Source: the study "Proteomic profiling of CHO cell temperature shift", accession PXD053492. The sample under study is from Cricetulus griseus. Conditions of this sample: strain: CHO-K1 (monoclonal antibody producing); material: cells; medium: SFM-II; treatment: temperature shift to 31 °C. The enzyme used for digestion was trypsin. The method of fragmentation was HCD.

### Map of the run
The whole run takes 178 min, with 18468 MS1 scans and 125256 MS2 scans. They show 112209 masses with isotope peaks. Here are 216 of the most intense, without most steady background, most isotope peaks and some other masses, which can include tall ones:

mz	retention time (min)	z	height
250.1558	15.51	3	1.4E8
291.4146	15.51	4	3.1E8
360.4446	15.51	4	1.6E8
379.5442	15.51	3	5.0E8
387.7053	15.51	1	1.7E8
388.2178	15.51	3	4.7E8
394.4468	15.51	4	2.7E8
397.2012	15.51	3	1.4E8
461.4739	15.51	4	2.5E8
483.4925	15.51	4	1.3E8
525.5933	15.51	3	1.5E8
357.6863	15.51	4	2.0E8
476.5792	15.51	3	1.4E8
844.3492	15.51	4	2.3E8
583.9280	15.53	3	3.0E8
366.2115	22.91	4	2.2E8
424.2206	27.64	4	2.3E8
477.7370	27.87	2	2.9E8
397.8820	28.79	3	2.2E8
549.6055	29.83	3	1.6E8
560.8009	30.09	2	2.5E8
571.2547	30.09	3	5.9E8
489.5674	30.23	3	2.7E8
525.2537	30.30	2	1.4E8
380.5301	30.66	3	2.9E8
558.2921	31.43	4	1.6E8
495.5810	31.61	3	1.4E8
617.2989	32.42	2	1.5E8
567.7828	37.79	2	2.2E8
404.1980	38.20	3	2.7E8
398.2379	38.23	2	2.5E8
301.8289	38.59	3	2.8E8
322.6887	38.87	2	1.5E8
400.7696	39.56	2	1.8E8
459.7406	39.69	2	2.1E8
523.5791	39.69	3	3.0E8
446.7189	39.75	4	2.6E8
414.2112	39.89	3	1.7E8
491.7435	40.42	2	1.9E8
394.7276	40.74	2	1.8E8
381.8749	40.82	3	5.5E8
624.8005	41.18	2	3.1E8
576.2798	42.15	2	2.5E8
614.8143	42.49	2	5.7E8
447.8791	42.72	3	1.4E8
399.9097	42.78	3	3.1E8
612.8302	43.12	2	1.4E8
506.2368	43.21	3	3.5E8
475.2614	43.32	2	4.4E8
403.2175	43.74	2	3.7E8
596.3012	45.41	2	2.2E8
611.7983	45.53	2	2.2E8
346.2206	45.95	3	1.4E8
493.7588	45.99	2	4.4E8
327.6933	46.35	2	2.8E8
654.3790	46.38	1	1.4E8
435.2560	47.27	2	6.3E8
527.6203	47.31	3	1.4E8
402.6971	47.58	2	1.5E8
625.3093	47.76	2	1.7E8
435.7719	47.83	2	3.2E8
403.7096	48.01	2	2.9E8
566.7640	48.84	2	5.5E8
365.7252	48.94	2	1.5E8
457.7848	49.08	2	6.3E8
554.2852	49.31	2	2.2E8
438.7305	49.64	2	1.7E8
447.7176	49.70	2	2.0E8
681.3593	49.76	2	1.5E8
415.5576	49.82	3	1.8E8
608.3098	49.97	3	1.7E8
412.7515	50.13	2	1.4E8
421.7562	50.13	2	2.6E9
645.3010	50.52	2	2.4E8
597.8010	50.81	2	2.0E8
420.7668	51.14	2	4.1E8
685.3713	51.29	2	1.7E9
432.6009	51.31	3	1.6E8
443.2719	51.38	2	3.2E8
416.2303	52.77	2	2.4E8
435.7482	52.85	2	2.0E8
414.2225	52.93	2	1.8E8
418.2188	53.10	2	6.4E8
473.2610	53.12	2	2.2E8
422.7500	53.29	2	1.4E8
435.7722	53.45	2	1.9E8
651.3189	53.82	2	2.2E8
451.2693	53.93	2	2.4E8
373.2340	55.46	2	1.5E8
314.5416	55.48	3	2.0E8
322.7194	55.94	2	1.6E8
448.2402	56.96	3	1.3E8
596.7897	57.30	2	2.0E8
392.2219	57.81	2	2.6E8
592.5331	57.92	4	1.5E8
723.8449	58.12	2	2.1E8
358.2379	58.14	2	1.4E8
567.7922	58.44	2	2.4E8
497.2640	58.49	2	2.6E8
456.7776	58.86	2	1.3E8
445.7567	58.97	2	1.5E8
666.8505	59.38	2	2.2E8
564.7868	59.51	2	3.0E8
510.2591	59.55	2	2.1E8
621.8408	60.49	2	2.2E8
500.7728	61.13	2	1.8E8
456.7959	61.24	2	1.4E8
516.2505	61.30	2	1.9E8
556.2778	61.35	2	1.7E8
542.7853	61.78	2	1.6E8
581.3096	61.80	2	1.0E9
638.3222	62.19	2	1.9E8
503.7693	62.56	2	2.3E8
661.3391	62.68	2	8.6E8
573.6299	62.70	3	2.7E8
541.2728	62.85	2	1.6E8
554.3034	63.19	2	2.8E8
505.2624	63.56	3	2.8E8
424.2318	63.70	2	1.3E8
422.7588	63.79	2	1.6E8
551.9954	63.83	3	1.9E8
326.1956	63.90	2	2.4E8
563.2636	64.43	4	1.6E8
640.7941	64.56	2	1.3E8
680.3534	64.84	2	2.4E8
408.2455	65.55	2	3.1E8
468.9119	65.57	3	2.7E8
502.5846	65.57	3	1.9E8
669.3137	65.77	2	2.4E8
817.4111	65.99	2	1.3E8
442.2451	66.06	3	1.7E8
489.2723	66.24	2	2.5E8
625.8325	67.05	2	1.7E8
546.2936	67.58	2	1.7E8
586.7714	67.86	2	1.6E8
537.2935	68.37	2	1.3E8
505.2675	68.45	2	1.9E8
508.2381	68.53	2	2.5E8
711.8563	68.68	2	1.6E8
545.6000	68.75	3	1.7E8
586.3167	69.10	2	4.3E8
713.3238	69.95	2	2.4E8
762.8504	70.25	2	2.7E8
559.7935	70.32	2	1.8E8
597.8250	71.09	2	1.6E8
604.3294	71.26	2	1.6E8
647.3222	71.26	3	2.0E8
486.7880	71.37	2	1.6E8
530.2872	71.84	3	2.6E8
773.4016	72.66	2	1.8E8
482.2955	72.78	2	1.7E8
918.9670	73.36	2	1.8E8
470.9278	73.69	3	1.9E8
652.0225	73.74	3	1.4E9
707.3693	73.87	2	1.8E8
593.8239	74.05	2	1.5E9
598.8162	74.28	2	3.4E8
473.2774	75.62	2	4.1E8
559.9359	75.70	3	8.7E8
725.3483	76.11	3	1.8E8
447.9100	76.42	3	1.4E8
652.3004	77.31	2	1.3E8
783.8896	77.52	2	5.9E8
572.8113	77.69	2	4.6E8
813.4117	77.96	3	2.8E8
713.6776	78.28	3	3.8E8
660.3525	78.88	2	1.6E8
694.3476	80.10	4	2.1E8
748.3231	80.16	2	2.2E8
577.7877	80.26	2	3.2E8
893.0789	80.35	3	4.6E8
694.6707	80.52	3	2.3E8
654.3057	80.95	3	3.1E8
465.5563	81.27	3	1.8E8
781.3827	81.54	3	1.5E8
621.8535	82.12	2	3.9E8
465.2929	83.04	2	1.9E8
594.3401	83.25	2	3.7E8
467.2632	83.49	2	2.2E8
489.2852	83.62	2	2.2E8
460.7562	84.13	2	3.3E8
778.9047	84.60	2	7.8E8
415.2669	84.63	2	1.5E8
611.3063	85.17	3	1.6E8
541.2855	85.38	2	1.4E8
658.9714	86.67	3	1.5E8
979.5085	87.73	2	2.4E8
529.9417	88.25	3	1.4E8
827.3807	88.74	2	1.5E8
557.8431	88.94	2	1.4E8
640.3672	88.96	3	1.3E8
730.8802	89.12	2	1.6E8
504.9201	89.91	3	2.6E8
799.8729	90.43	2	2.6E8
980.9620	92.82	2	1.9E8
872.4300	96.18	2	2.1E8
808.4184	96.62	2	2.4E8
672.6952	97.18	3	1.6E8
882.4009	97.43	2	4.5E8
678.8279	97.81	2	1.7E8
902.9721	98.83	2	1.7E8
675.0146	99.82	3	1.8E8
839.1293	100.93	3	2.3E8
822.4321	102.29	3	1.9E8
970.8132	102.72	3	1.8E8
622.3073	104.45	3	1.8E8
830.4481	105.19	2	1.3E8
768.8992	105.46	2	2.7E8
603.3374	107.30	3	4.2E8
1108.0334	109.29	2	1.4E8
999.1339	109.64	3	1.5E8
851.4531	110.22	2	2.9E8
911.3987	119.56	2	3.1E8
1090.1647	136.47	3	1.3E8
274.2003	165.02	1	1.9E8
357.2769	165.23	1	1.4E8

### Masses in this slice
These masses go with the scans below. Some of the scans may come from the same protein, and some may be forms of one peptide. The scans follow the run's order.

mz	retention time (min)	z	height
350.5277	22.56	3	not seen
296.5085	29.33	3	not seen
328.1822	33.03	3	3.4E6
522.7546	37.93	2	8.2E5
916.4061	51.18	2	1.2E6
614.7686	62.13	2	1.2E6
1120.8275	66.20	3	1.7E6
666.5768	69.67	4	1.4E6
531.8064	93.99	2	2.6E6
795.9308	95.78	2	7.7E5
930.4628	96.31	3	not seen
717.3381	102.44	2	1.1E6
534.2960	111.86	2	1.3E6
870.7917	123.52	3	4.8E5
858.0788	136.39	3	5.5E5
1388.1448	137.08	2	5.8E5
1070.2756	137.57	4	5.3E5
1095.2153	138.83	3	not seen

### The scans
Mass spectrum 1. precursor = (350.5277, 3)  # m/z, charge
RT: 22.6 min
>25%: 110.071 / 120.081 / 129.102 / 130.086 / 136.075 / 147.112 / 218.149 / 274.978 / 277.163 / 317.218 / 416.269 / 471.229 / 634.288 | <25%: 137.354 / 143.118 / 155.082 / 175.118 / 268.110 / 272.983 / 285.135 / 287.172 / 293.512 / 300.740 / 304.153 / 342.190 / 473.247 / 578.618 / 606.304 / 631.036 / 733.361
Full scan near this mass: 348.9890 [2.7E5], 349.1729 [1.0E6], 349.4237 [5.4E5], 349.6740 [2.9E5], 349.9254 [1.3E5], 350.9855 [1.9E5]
Matches:
  NRAEYVVAK (very strong)
Ions assigned: {"129.102": "y1-H2O", "130.086": "y1-NH3", "136.075": "imm. Y", "147.112": "y1", "218.149": "y2", "317.218": "y3", "342.190": "b3", "471.229": "b4", "634.288": "b5", "733.361": "b6"}

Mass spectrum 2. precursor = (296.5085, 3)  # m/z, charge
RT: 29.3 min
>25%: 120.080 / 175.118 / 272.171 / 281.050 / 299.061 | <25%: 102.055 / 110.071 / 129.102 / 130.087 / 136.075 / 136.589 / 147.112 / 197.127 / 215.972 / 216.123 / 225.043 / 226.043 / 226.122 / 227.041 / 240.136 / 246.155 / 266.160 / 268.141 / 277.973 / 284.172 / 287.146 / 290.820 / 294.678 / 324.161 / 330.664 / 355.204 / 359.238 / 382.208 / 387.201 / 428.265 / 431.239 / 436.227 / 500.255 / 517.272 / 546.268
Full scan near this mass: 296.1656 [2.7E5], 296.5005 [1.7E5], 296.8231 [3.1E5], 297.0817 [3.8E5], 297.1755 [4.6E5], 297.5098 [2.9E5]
Matches:
  YKAPGVPR (strong)
Ions assigned: {"136.075": "imm. Y", "136.589": "y2++", "175.118": "y1", "272.171": "y2", "428.265": "y4", "500.255": "b5-NH3", "517.272": "b5"}

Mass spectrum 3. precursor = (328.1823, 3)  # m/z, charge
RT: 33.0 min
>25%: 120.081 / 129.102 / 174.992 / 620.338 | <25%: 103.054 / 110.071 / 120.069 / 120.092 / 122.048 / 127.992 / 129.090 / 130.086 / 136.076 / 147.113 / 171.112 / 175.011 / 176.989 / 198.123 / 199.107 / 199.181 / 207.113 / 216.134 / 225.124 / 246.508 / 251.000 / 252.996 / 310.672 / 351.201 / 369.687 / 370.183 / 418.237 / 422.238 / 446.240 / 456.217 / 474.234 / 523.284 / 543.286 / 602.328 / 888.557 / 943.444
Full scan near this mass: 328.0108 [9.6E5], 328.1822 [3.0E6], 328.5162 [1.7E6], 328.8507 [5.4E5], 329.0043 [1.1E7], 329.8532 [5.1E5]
Matches:
  FSKPTAGFK (very strong)
Ions assigned: {"120.081": "imm. F", "129.102": "y1-H2O", "130.086": "y1-NH3", "147.113": "y1", "171.112": "int PT-CO", "198.123": "int SK-H2O", "199.107": "int PT", "207.113": "a2", "216.134": "int SK", "310.672": "y6++", "351.201": "y3", "418.237": "y8++", "422.238": "y4", "474.234": "int PTAGF", "523.284": "y5", "543.286": "b5-H2O", "602.328": "y6-H2O", "620.338": "y6"}

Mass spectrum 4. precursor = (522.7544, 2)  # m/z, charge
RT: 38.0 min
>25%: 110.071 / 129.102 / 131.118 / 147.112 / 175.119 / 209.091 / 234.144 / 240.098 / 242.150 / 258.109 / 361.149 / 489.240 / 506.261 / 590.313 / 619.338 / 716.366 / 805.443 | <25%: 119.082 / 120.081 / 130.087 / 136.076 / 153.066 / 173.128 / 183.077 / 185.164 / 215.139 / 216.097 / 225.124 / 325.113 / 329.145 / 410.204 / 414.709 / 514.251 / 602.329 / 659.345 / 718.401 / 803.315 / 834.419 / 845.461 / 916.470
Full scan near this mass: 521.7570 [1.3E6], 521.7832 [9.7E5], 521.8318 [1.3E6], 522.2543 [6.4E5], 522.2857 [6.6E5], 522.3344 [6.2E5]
Matches:
  [+42.0106]-ASGAGGIGGGGGGK (strong)
Ions assigned: {"129.102": "y1-H2O", "130.087": "y1-NH3", "147.112": "y1", "183.077": "b2-H2O", "216.097": "int SGA", "240.098": "b3-H2O", "258.109": "b3", "329.145": "b4", "489.240": "y7", "602.329": "y8", "659.345": "y9", "716.366": "y10"}

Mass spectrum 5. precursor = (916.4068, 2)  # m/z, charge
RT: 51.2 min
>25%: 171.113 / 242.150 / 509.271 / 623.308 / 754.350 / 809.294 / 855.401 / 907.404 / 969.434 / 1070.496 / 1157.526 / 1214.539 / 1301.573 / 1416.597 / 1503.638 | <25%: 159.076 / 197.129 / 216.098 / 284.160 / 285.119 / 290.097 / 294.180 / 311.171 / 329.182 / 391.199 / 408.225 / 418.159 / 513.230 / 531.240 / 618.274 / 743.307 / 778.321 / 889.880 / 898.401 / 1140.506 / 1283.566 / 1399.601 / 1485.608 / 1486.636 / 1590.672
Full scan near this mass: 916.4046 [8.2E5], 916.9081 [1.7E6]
Matches:
  LGASSDSGSTNTMNTNFK (very strong)
Ions assigned: {"159.076": "int AS", "171.113": "b2", "216.098": "int TN", "242.150": "b3", "290.097": "int SSD", "294.180": "y2", "311.171": "b4-H2O", "329.182": "b4", "391.199": "y3-NH3", "408.225": "y3", "509.271": "y4", "513.230": "b6-H2O", "531.240": "b6", "618.274": "b7", "623.308": "y5", "743.307": "y14-H2O++", "754.350": "y6", "855.401": "y7", "907.404": "precursor-H2O++", "969.434": "y8", "1070.496": "y9", "1140.506": "y10-NH3", "1157.526": "y10", "1214.539": "y11", "1283.566": "y12-H2O", "1301.573": "y12", "1416.597": "y13", "1485.608": "y14-H2O", "1503.638": "y14", "1590.672": "y15"}

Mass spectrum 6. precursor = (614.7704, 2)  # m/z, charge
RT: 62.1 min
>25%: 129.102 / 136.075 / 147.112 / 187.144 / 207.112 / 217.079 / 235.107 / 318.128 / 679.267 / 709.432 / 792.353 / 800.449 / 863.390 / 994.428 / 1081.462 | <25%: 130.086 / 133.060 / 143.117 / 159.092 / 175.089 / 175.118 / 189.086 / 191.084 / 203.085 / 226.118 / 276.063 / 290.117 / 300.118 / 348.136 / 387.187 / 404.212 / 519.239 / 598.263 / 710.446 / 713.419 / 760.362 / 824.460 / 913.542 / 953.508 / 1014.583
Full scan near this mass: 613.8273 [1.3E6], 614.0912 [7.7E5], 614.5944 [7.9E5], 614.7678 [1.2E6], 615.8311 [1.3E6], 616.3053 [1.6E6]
Matches:
  FSMALC[+57.0215]DQEK (very strong)
Ions assigned: {"129.102": "y1-H2O", "130.086": "y1-NH3", "147.112": "y1", "175.089": "int MA-CO", "203.085": "int MA", "207.112": "a2", "235.107": "b2", "276.063": "int C[+57.0215]D", "290.117": "int SMA", "348.136": "b3-H2O", "387.187": "y3-NH3", "404.212": "y3", "519.239": "y4", "679.267": "y5", "792.353": "y6", "863.390": "y7", "994.428": "y8", "1081.462": "y9"}

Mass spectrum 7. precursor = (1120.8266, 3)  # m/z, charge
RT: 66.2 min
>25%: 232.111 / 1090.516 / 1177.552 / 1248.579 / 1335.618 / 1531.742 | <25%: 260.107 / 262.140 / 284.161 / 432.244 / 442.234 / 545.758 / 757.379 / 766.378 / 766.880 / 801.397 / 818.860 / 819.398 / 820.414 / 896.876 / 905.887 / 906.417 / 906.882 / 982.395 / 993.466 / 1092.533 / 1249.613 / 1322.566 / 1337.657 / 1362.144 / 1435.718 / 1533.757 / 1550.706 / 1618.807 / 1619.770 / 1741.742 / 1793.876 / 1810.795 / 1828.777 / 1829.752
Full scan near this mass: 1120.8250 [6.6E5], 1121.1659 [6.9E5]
Matches:
  C[+57.0215]VSC[+57.0215]MSEKPGSVSASSSSPVSASPSSGGC[+57.0215]LGLDK selected as M+1 (strong)
Ions assigned: {"232.111": "a2", "260.107": "b2", "262.140": "y2", "284.161": "int SPV", "432.244": "y4", "545.758": "y11++", "757.379": "y16-H2O++", "766.378": "y16++", "766.880": "y16++ M+1", "801.397": "y8-H2O", "819.398": "y8", "905.887": "b18-H2O++", "982.395": "b8", "993.466": "y10", "1090.516": "y11", "1177.552": "y12", "1248.579": "y13", "1322.566": "b12", "1335.618": "y14", "1531.742": "y16", "1550.706": "y32++", "1741.742": "b17", "1828.777": "b18"}

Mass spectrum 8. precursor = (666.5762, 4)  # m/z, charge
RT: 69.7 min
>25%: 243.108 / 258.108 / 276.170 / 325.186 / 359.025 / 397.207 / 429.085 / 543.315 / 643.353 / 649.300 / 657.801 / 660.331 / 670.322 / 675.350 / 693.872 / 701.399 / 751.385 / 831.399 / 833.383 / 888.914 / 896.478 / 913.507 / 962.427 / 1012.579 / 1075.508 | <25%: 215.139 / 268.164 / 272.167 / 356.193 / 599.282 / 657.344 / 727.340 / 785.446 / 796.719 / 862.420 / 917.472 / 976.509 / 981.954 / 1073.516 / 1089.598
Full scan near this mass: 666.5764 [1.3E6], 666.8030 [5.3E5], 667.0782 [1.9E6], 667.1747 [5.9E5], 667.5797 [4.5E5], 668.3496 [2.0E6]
Matches:
  FKPAVGTWDC[+57.0215]DTC[+57.0215]LVQNKPEAVK (very strong)
Ions assigned: {"243.108": "int QN", "268.164": "int PAV", "272.167": "b5++", "276.170": "b2", "325.186": "int PAVG", "356.193": "b3-NH3", "543.315": "y5", "643.353": "y11++", "693.872": "y12++", "701.399": "b7", "751.385": "y13++", "785.446": "y7", "796.719": "y21+++", "831.399": "y14++", "888.914": "y15++", "896.478": "y8-NH3", "913.507": "y8", "981.954": "y16++", "1012.579": "y9"}
Another precursor seems to contribute: GAEIEYAMAYSK, 2+, precursor 666.81. Ions: b3 258.108, y3 397.207, y5 599.282, y6 670.322, y7 833.383, y8 962.427, y9 1075.508

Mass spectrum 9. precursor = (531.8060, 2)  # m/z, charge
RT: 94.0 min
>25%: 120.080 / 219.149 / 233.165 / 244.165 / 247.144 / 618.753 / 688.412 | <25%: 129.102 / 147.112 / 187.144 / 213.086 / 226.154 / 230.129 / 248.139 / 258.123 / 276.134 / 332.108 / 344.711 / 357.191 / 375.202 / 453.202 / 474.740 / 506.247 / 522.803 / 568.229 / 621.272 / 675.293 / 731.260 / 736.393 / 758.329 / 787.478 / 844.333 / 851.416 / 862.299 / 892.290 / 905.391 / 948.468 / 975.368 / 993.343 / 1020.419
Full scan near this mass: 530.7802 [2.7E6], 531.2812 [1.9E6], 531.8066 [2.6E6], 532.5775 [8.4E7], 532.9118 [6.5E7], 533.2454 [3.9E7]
Matches:
  QFVPFGLVR (strong)
Ions assigned: {"120.080": "imm. F", "248.139": "a2", "258.123": "b2-H2O", "276.134": "b2", "344.711": "y6++", "357.191": "b3-H2O", "375.202": "b3", "522.803": "precursor-H2O++", "688.412": "y6", "787.478": "y7"}
Another precursor seems to contribute: VFITDDFHDMMPK, 3+, precursor 532.58. Ions: y1 147.112, y2 244.165, b2 247.144, y4 506.247, y5 621.272, y6 758.329, y8 1020.419

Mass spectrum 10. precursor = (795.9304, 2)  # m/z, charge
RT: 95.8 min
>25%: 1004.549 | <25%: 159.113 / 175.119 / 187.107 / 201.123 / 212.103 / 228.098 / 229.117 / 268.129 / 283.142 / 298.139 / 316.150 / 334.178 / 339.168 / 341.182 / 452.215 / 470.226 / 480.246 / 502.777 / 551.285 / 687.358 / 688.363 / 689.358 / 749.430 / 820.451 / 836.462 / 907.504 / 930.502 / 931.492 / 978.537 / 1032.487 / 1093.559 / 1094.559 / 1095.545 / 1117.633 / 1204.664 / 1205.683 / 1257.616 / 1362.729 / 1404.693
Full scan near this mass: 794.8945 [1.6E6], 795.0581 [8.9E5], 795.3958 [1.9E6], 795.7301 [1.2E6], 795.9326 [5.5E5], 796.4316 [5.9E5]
Matches:
  VESASLPSASVFALGR (strong)
Ions assigned: {"159.113": "int SV-CO", "175.119": "y1", "187.107": "int SV", "201.123": "a2", "229.117": "b2", "298.139": "b3-H2O", "316.150": "b3", "502.777": "y10++", "749.430": "y7", "907.504": "y9", "1004.549": "y10", "1117.633": "y11", "1204.664": "y12", "1362.729": "y14"}

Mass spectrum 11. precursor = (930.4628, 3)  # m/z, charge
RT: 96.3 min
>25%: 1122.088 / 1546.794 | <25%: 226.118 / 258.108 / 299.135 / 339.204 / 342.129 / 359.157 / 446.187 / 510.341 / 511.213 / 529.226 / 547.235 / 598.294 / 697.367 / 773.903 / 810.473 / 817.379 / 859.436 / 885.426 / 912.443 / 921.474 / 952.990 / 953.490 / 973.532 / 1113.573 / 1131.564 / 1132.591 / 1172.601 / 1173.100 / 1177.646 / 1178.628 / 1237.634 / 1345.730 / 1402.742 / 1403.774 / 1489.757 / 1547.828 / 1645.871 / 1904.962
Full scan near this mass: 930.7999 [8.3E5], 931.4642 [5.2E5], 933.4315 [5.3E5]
Matches:
  STQETPQIC[+57.0215]VVGSGPAGFYTAQHLLK (strong)
Ions assigned: {"226.118": "int PQ", "258.108": "int QE", "299.135": "b3-H2O", "339.204": "int PQI", "359.157": "int TQE", "446.187": "b4", "510.341": "y4", "529.226": "b5-H2O", "547.235": "b5", "697.367": "int PQIC[+57.0215]VV", "773.903": "y15++", "810.473": "y7", "885.426": "b8", "952.990": "y18++", "953.490": "y18++ M+1", "973.532": "y8", "1113.573": "y21-NH3++", "1122.088": "y21++", "1172.601": "y22++", "1173.100": "y22++ M+1", "1177.646": "y10", "1345.730": "y12", "1402.742": "y13", "1489.757": "y14", "1546.794": "y15", "1645.871": "y16", "1904.962": "y18"}

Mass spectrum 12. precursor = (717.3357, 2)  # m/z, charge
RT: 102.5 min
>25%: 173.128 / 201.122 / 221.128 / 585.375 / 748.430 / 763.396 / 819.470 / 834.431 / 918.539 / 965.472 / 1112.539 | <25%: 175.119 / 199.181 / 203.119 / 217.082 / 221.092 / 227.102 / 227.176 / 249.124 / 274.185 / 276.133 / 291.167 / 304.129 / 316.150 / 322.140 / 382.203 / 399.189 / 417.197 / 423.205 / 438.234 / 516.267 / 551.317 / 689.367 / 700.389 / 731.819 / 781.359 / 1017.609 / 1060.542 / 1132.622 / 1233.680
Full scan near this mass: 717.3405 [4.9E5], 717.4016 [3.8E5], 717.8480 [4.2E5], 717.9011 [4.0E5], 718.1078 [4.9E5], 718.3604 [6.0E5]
Matches:
  YGTFMAPDLFGSK (very strong)
Ions assigned: {"221.092": "b2", "291.167": "y3", "304.129": "b3-H2O", "322.140": "b3", "382.203": "y7++", "438.234": "y4", "551.317": "y5", "763.396": "y7", "834.431": "y8", "965.472": "y9", "1112.539": "y10"}

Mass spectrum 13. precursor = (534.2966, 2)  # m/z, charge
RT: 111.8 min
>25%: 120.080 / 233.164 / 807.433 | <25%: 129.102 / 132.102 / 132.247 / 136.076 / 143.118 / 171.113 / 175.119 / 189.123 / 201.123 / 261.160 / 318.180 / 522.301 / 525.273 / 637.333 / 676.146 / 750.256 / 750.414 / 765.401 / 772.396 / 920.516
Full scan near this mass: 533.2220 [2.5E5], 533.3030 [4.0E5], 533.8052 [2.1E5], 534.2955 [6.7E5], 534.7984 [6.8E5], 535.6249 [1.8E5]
Matches:
  FIGLDSIFR (very strong)
Ions assigned: {"120.080": "imm. F", "143.118": "int IG-CO", "171.113": "int IG", "175.119": "y1", "201.123": "int SI", "233.164": "a2", "261.160": "b2", "318.180": "b3", "522.301": "y4", "637.333": "y5", "750.414": "y6", "807.433": "y7", "920.516": "y8"}

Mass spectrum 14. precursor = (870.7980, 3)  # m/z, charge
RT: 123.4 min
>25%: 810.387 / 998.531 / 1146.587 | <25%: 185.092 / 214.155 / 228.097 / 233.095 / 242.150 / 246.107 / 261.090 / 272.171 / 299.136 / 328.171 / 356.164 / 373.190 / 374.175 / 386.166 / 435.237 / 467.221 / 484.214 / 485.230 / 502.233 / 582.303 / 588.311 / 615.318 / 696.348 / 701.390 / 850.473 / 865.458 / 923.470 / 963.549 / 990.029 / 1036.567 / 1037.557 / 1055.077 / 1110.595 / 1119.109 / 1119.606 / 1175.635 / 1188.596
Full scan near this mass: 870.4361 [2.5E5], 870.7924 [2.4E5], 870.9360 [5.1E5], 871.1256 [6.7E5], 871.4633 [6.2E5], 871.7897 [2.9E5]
Matches:
  EMIQLPGTRPILDPSNFLGLQDR (strong)
Ions assigned: {"185.092": "int PS", "214.155": "int IQ-CO", "233.095": "a2", "242.150": "int IQ", "261.090": "b2", "299.136": "int PSN", "356.164": "b3-H2O", "373.190": "int MIQ", "374.175": "b3", "502.233": "b4", "588.311": "y5", "615.318": "b5", "701.390": "y6", "990.029": "y18-NH3++", "998.531": "y18++", "1055.077": "y19++", "1110.595": "y20-NH3++", "1119.109": "y20++", "1119.606": "y20++ M+1", "1146.587": "y10", "1175.635": "y21++"}

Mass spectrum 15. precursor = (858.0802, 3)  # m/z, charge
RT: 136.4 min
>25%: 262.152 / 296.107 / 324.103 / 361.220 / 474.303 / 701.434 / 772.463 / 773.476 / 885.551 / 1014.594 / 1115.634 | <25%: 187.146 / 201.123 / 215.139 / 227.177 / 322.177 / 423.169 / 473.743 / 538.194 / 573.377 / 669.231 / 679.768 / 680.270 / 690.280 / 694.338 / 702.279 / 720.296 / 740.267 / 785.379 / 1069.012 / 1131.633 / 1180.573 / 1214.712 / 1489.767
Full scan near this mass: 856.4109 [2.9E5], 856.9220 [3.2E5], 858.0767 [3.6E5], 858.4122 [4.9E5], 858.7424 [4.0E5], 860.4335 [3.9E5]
Matches:
  C[+57.0215]YVDMSTVDADTVTELAQVIVSR (very strong)
Ions assigned: {"201.123": "int TV", "262.152": "y2", "296.107": "a2", "324.103": "b2", "361.220": "y3", "423.169": "b3", "474.303": "y4", "538.194": "b4", "573.377": "y5", "669.231": "b5", "701.434": "y6", "772.463": "y7", "885.551": "y8", "1014.594": "y9", "1115.634": "y10", "1214.712": "y11"}

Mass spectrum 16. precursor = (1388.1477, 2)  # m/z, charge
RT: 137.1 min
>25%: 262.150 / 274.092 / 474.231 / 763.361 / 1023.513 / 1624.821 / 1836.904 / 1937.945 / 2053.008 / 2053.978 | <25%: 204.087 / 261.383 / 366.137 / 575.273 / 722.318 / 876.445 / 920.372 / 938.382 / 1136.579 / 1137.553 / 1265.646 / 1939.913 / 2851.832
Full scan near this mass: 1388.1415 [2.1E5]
Matches:
  GTFGDMLDTPDPYVELFISTTPDSR selected as M+1 (very strong)
Ions assigned: {"262.150": "y2", "474.231": "y4", "575.273": "y5", "722.318": "b7", "763.361": "y7", "876.445": "y8", "920.372": "b9-H2O", "938.382": "b9", "1023.513": "y9", "1136.579": "y10", "1265.646": "y11", "1624.821": "y14", "1836.904": "y16", "1937.945": "y17", "2053.008": "y18"}

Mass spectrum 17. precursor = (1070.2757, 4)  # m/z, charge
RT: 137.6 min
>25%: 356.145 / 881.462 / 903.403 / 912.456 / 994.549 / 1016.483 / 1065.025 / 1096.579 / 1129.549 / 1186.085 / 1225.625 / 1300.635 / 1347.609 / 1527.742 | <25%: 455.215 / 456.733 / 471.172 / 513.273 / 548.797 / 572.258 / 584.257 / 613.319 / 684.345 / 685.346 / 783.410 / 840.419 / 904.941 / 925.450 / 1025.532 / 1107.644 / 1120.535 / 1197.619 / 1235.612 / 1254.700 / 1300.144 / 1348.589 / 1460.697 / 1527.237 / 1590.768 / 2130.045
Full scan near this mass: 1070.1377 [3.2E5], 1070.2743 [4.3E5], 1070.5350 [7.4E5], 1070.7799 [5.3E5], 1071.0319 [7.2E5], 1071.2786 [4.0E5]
Matches:
  MRPLDAVELAEPEEVEVLEPEEDFEQFLLPVIHEMR (very strong)
Ions assigned: {"356.145": "int EPE", "455.215": "int PEEV", "456.733": "b8++", "471.172": "int PEED", "513.273": "b9++", "548.797": "b10++", "572.258": "y4", "584.257": "int PEEVE", "613.319": "b5", "684.345": "b6", "685.346": "y5", "783.410": "b7", "840.419": "b15++", "881.462": "y7", "904.941": "b16++", "912.456": "b8", "994.549": "y8", "1016.483": "y16++", "1025.532": "b9", "1065.025": "y17++", "1096.579": "b10", "1107.644": "y9", "1120.535": "y18-H2O++", "1129.549": "y18++", "1186.085": "y19++", "1225.625": "b11", "1235.612": "y20++", "1254.700": "y10", "1300.144": "y21++", "1300.635": "y21++ M+1", "1527.237": "y25++", "1527.742": "y25++ M+1"}

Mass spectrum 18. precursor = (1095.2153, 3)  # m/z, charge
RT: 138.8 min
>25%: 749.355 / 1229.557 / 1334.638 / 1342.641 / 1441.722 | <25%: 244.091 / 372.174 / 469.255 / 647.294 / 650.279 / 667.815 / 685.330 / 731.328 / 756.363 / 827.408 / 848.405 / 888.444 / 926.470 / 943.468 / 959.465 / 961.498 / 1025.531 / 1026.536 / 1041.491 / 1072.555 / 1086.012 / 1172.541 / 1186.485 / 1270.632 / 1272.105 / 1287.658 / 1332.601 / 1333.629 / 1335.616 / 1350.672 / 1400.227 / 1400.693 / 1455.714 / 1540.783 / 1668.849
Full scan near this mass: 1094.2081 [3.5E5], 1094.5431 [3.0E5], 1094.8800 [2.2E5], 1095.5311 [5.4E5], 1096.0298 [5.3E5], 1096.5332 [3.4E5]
Matches:
  ELELVEDVWRGEAQDLLSQIAQLQEENK selected as M+1 (weak)
  ELELVEDVWRGEAQ[+0.9840]DLLSQIAQLQEENK (very weak)
Ions assigned under the best match: {"372.174": "b3", "647.294": "y5", "888.444": "y7", "959.465": "y8", "1072.555": "y9", "1270.632": "y11-NH3", "1287.658": "y11", "1455.714": "b12"}

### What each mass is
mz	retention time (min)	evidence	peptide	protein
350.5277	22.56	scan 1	NRAEYVVAK	Ndufs7
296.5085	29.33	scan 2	YKAPGVPR	Pla2g4a
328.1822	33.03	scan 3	FSKPTAGFK	Nup153
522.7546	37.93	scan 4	[+42.0106]-ASGAGGIGGGGGGK	Nup153
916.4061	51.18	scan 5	LGASSDSGSTNTMNTNFK	Nup153
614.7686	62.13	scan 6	FSMALC[+57.0215]DQEK	Pla2g4a
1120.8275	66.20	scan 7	C[+57.0215]VSC[+57.0215]MSEKPGSVSASSSSPVSASPSSGGC[+57.0215]LGLDK selected as M+1	Nup153
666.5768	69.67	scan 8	FKPAVGTWDC[+57.0215]DTC[+57.0215]LVQNKPEAVK	Nup153
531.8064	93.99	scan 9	QFVPFGLVR	Fdxr
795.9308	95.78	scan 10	VESASLPSASVFALGR	Nup153
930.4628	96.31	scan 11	STQETPQIC[+57.0215]VVGSGPAGFYTAQHLLK	Fdxr
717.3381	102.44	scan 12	YGTFMAPDLFGSK	Pla2g4a
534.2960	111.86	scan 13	FIGLDSIFR	Ptgr3
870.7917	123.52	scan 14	EMIQLPGTRPILDPSNFLGLQDR	Fdxr
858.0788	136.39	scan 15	C[+57.0215]YVDMSTVDADTVTELAQVIVSR	Glyr1
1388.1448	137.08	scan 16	GTFGDMLDTPDPYVELFISTTPDSR selected as M+1	Pla2g4a
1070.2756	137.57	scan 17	MRPLDAVELAEPEEVEVLEPEEDFEQFLLPVIHEMR	Mrfap1
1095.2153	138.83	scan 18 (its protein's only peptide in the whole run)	ELELVEDVWRGEAQDLLSQIAQLQEENK selected as M+1 (uncertain)	Rilpl1 (rests on one peptide)

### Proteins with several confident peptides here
- Scans 2, 6, 12 and 16: 4 peptides of Phospholipase A2 (Pla2g4a, G3GWV5). These scans cover residues 33-57, 146-155, 359-371 and 650-657 of its 749 residues.
- Scans 3, 4, 5, 7, 8 and 10: 6 peptides of Nuclear pore complex protein Nup153 (Nup153, A0A8C2MQX2). These scans cover residues 2-15, 714-736, 806-839, 924-950 and 1077-1092 of its 1466 residues.
- Scans 9, 11 and 14: 3 peptides of NADPH:adrenodoxin oxidoreductase, mitochondrial (Fdxr, A0A8C2LAK7). These scans cover residues 35-60, 73-81 and 245-267 of its 493 residues.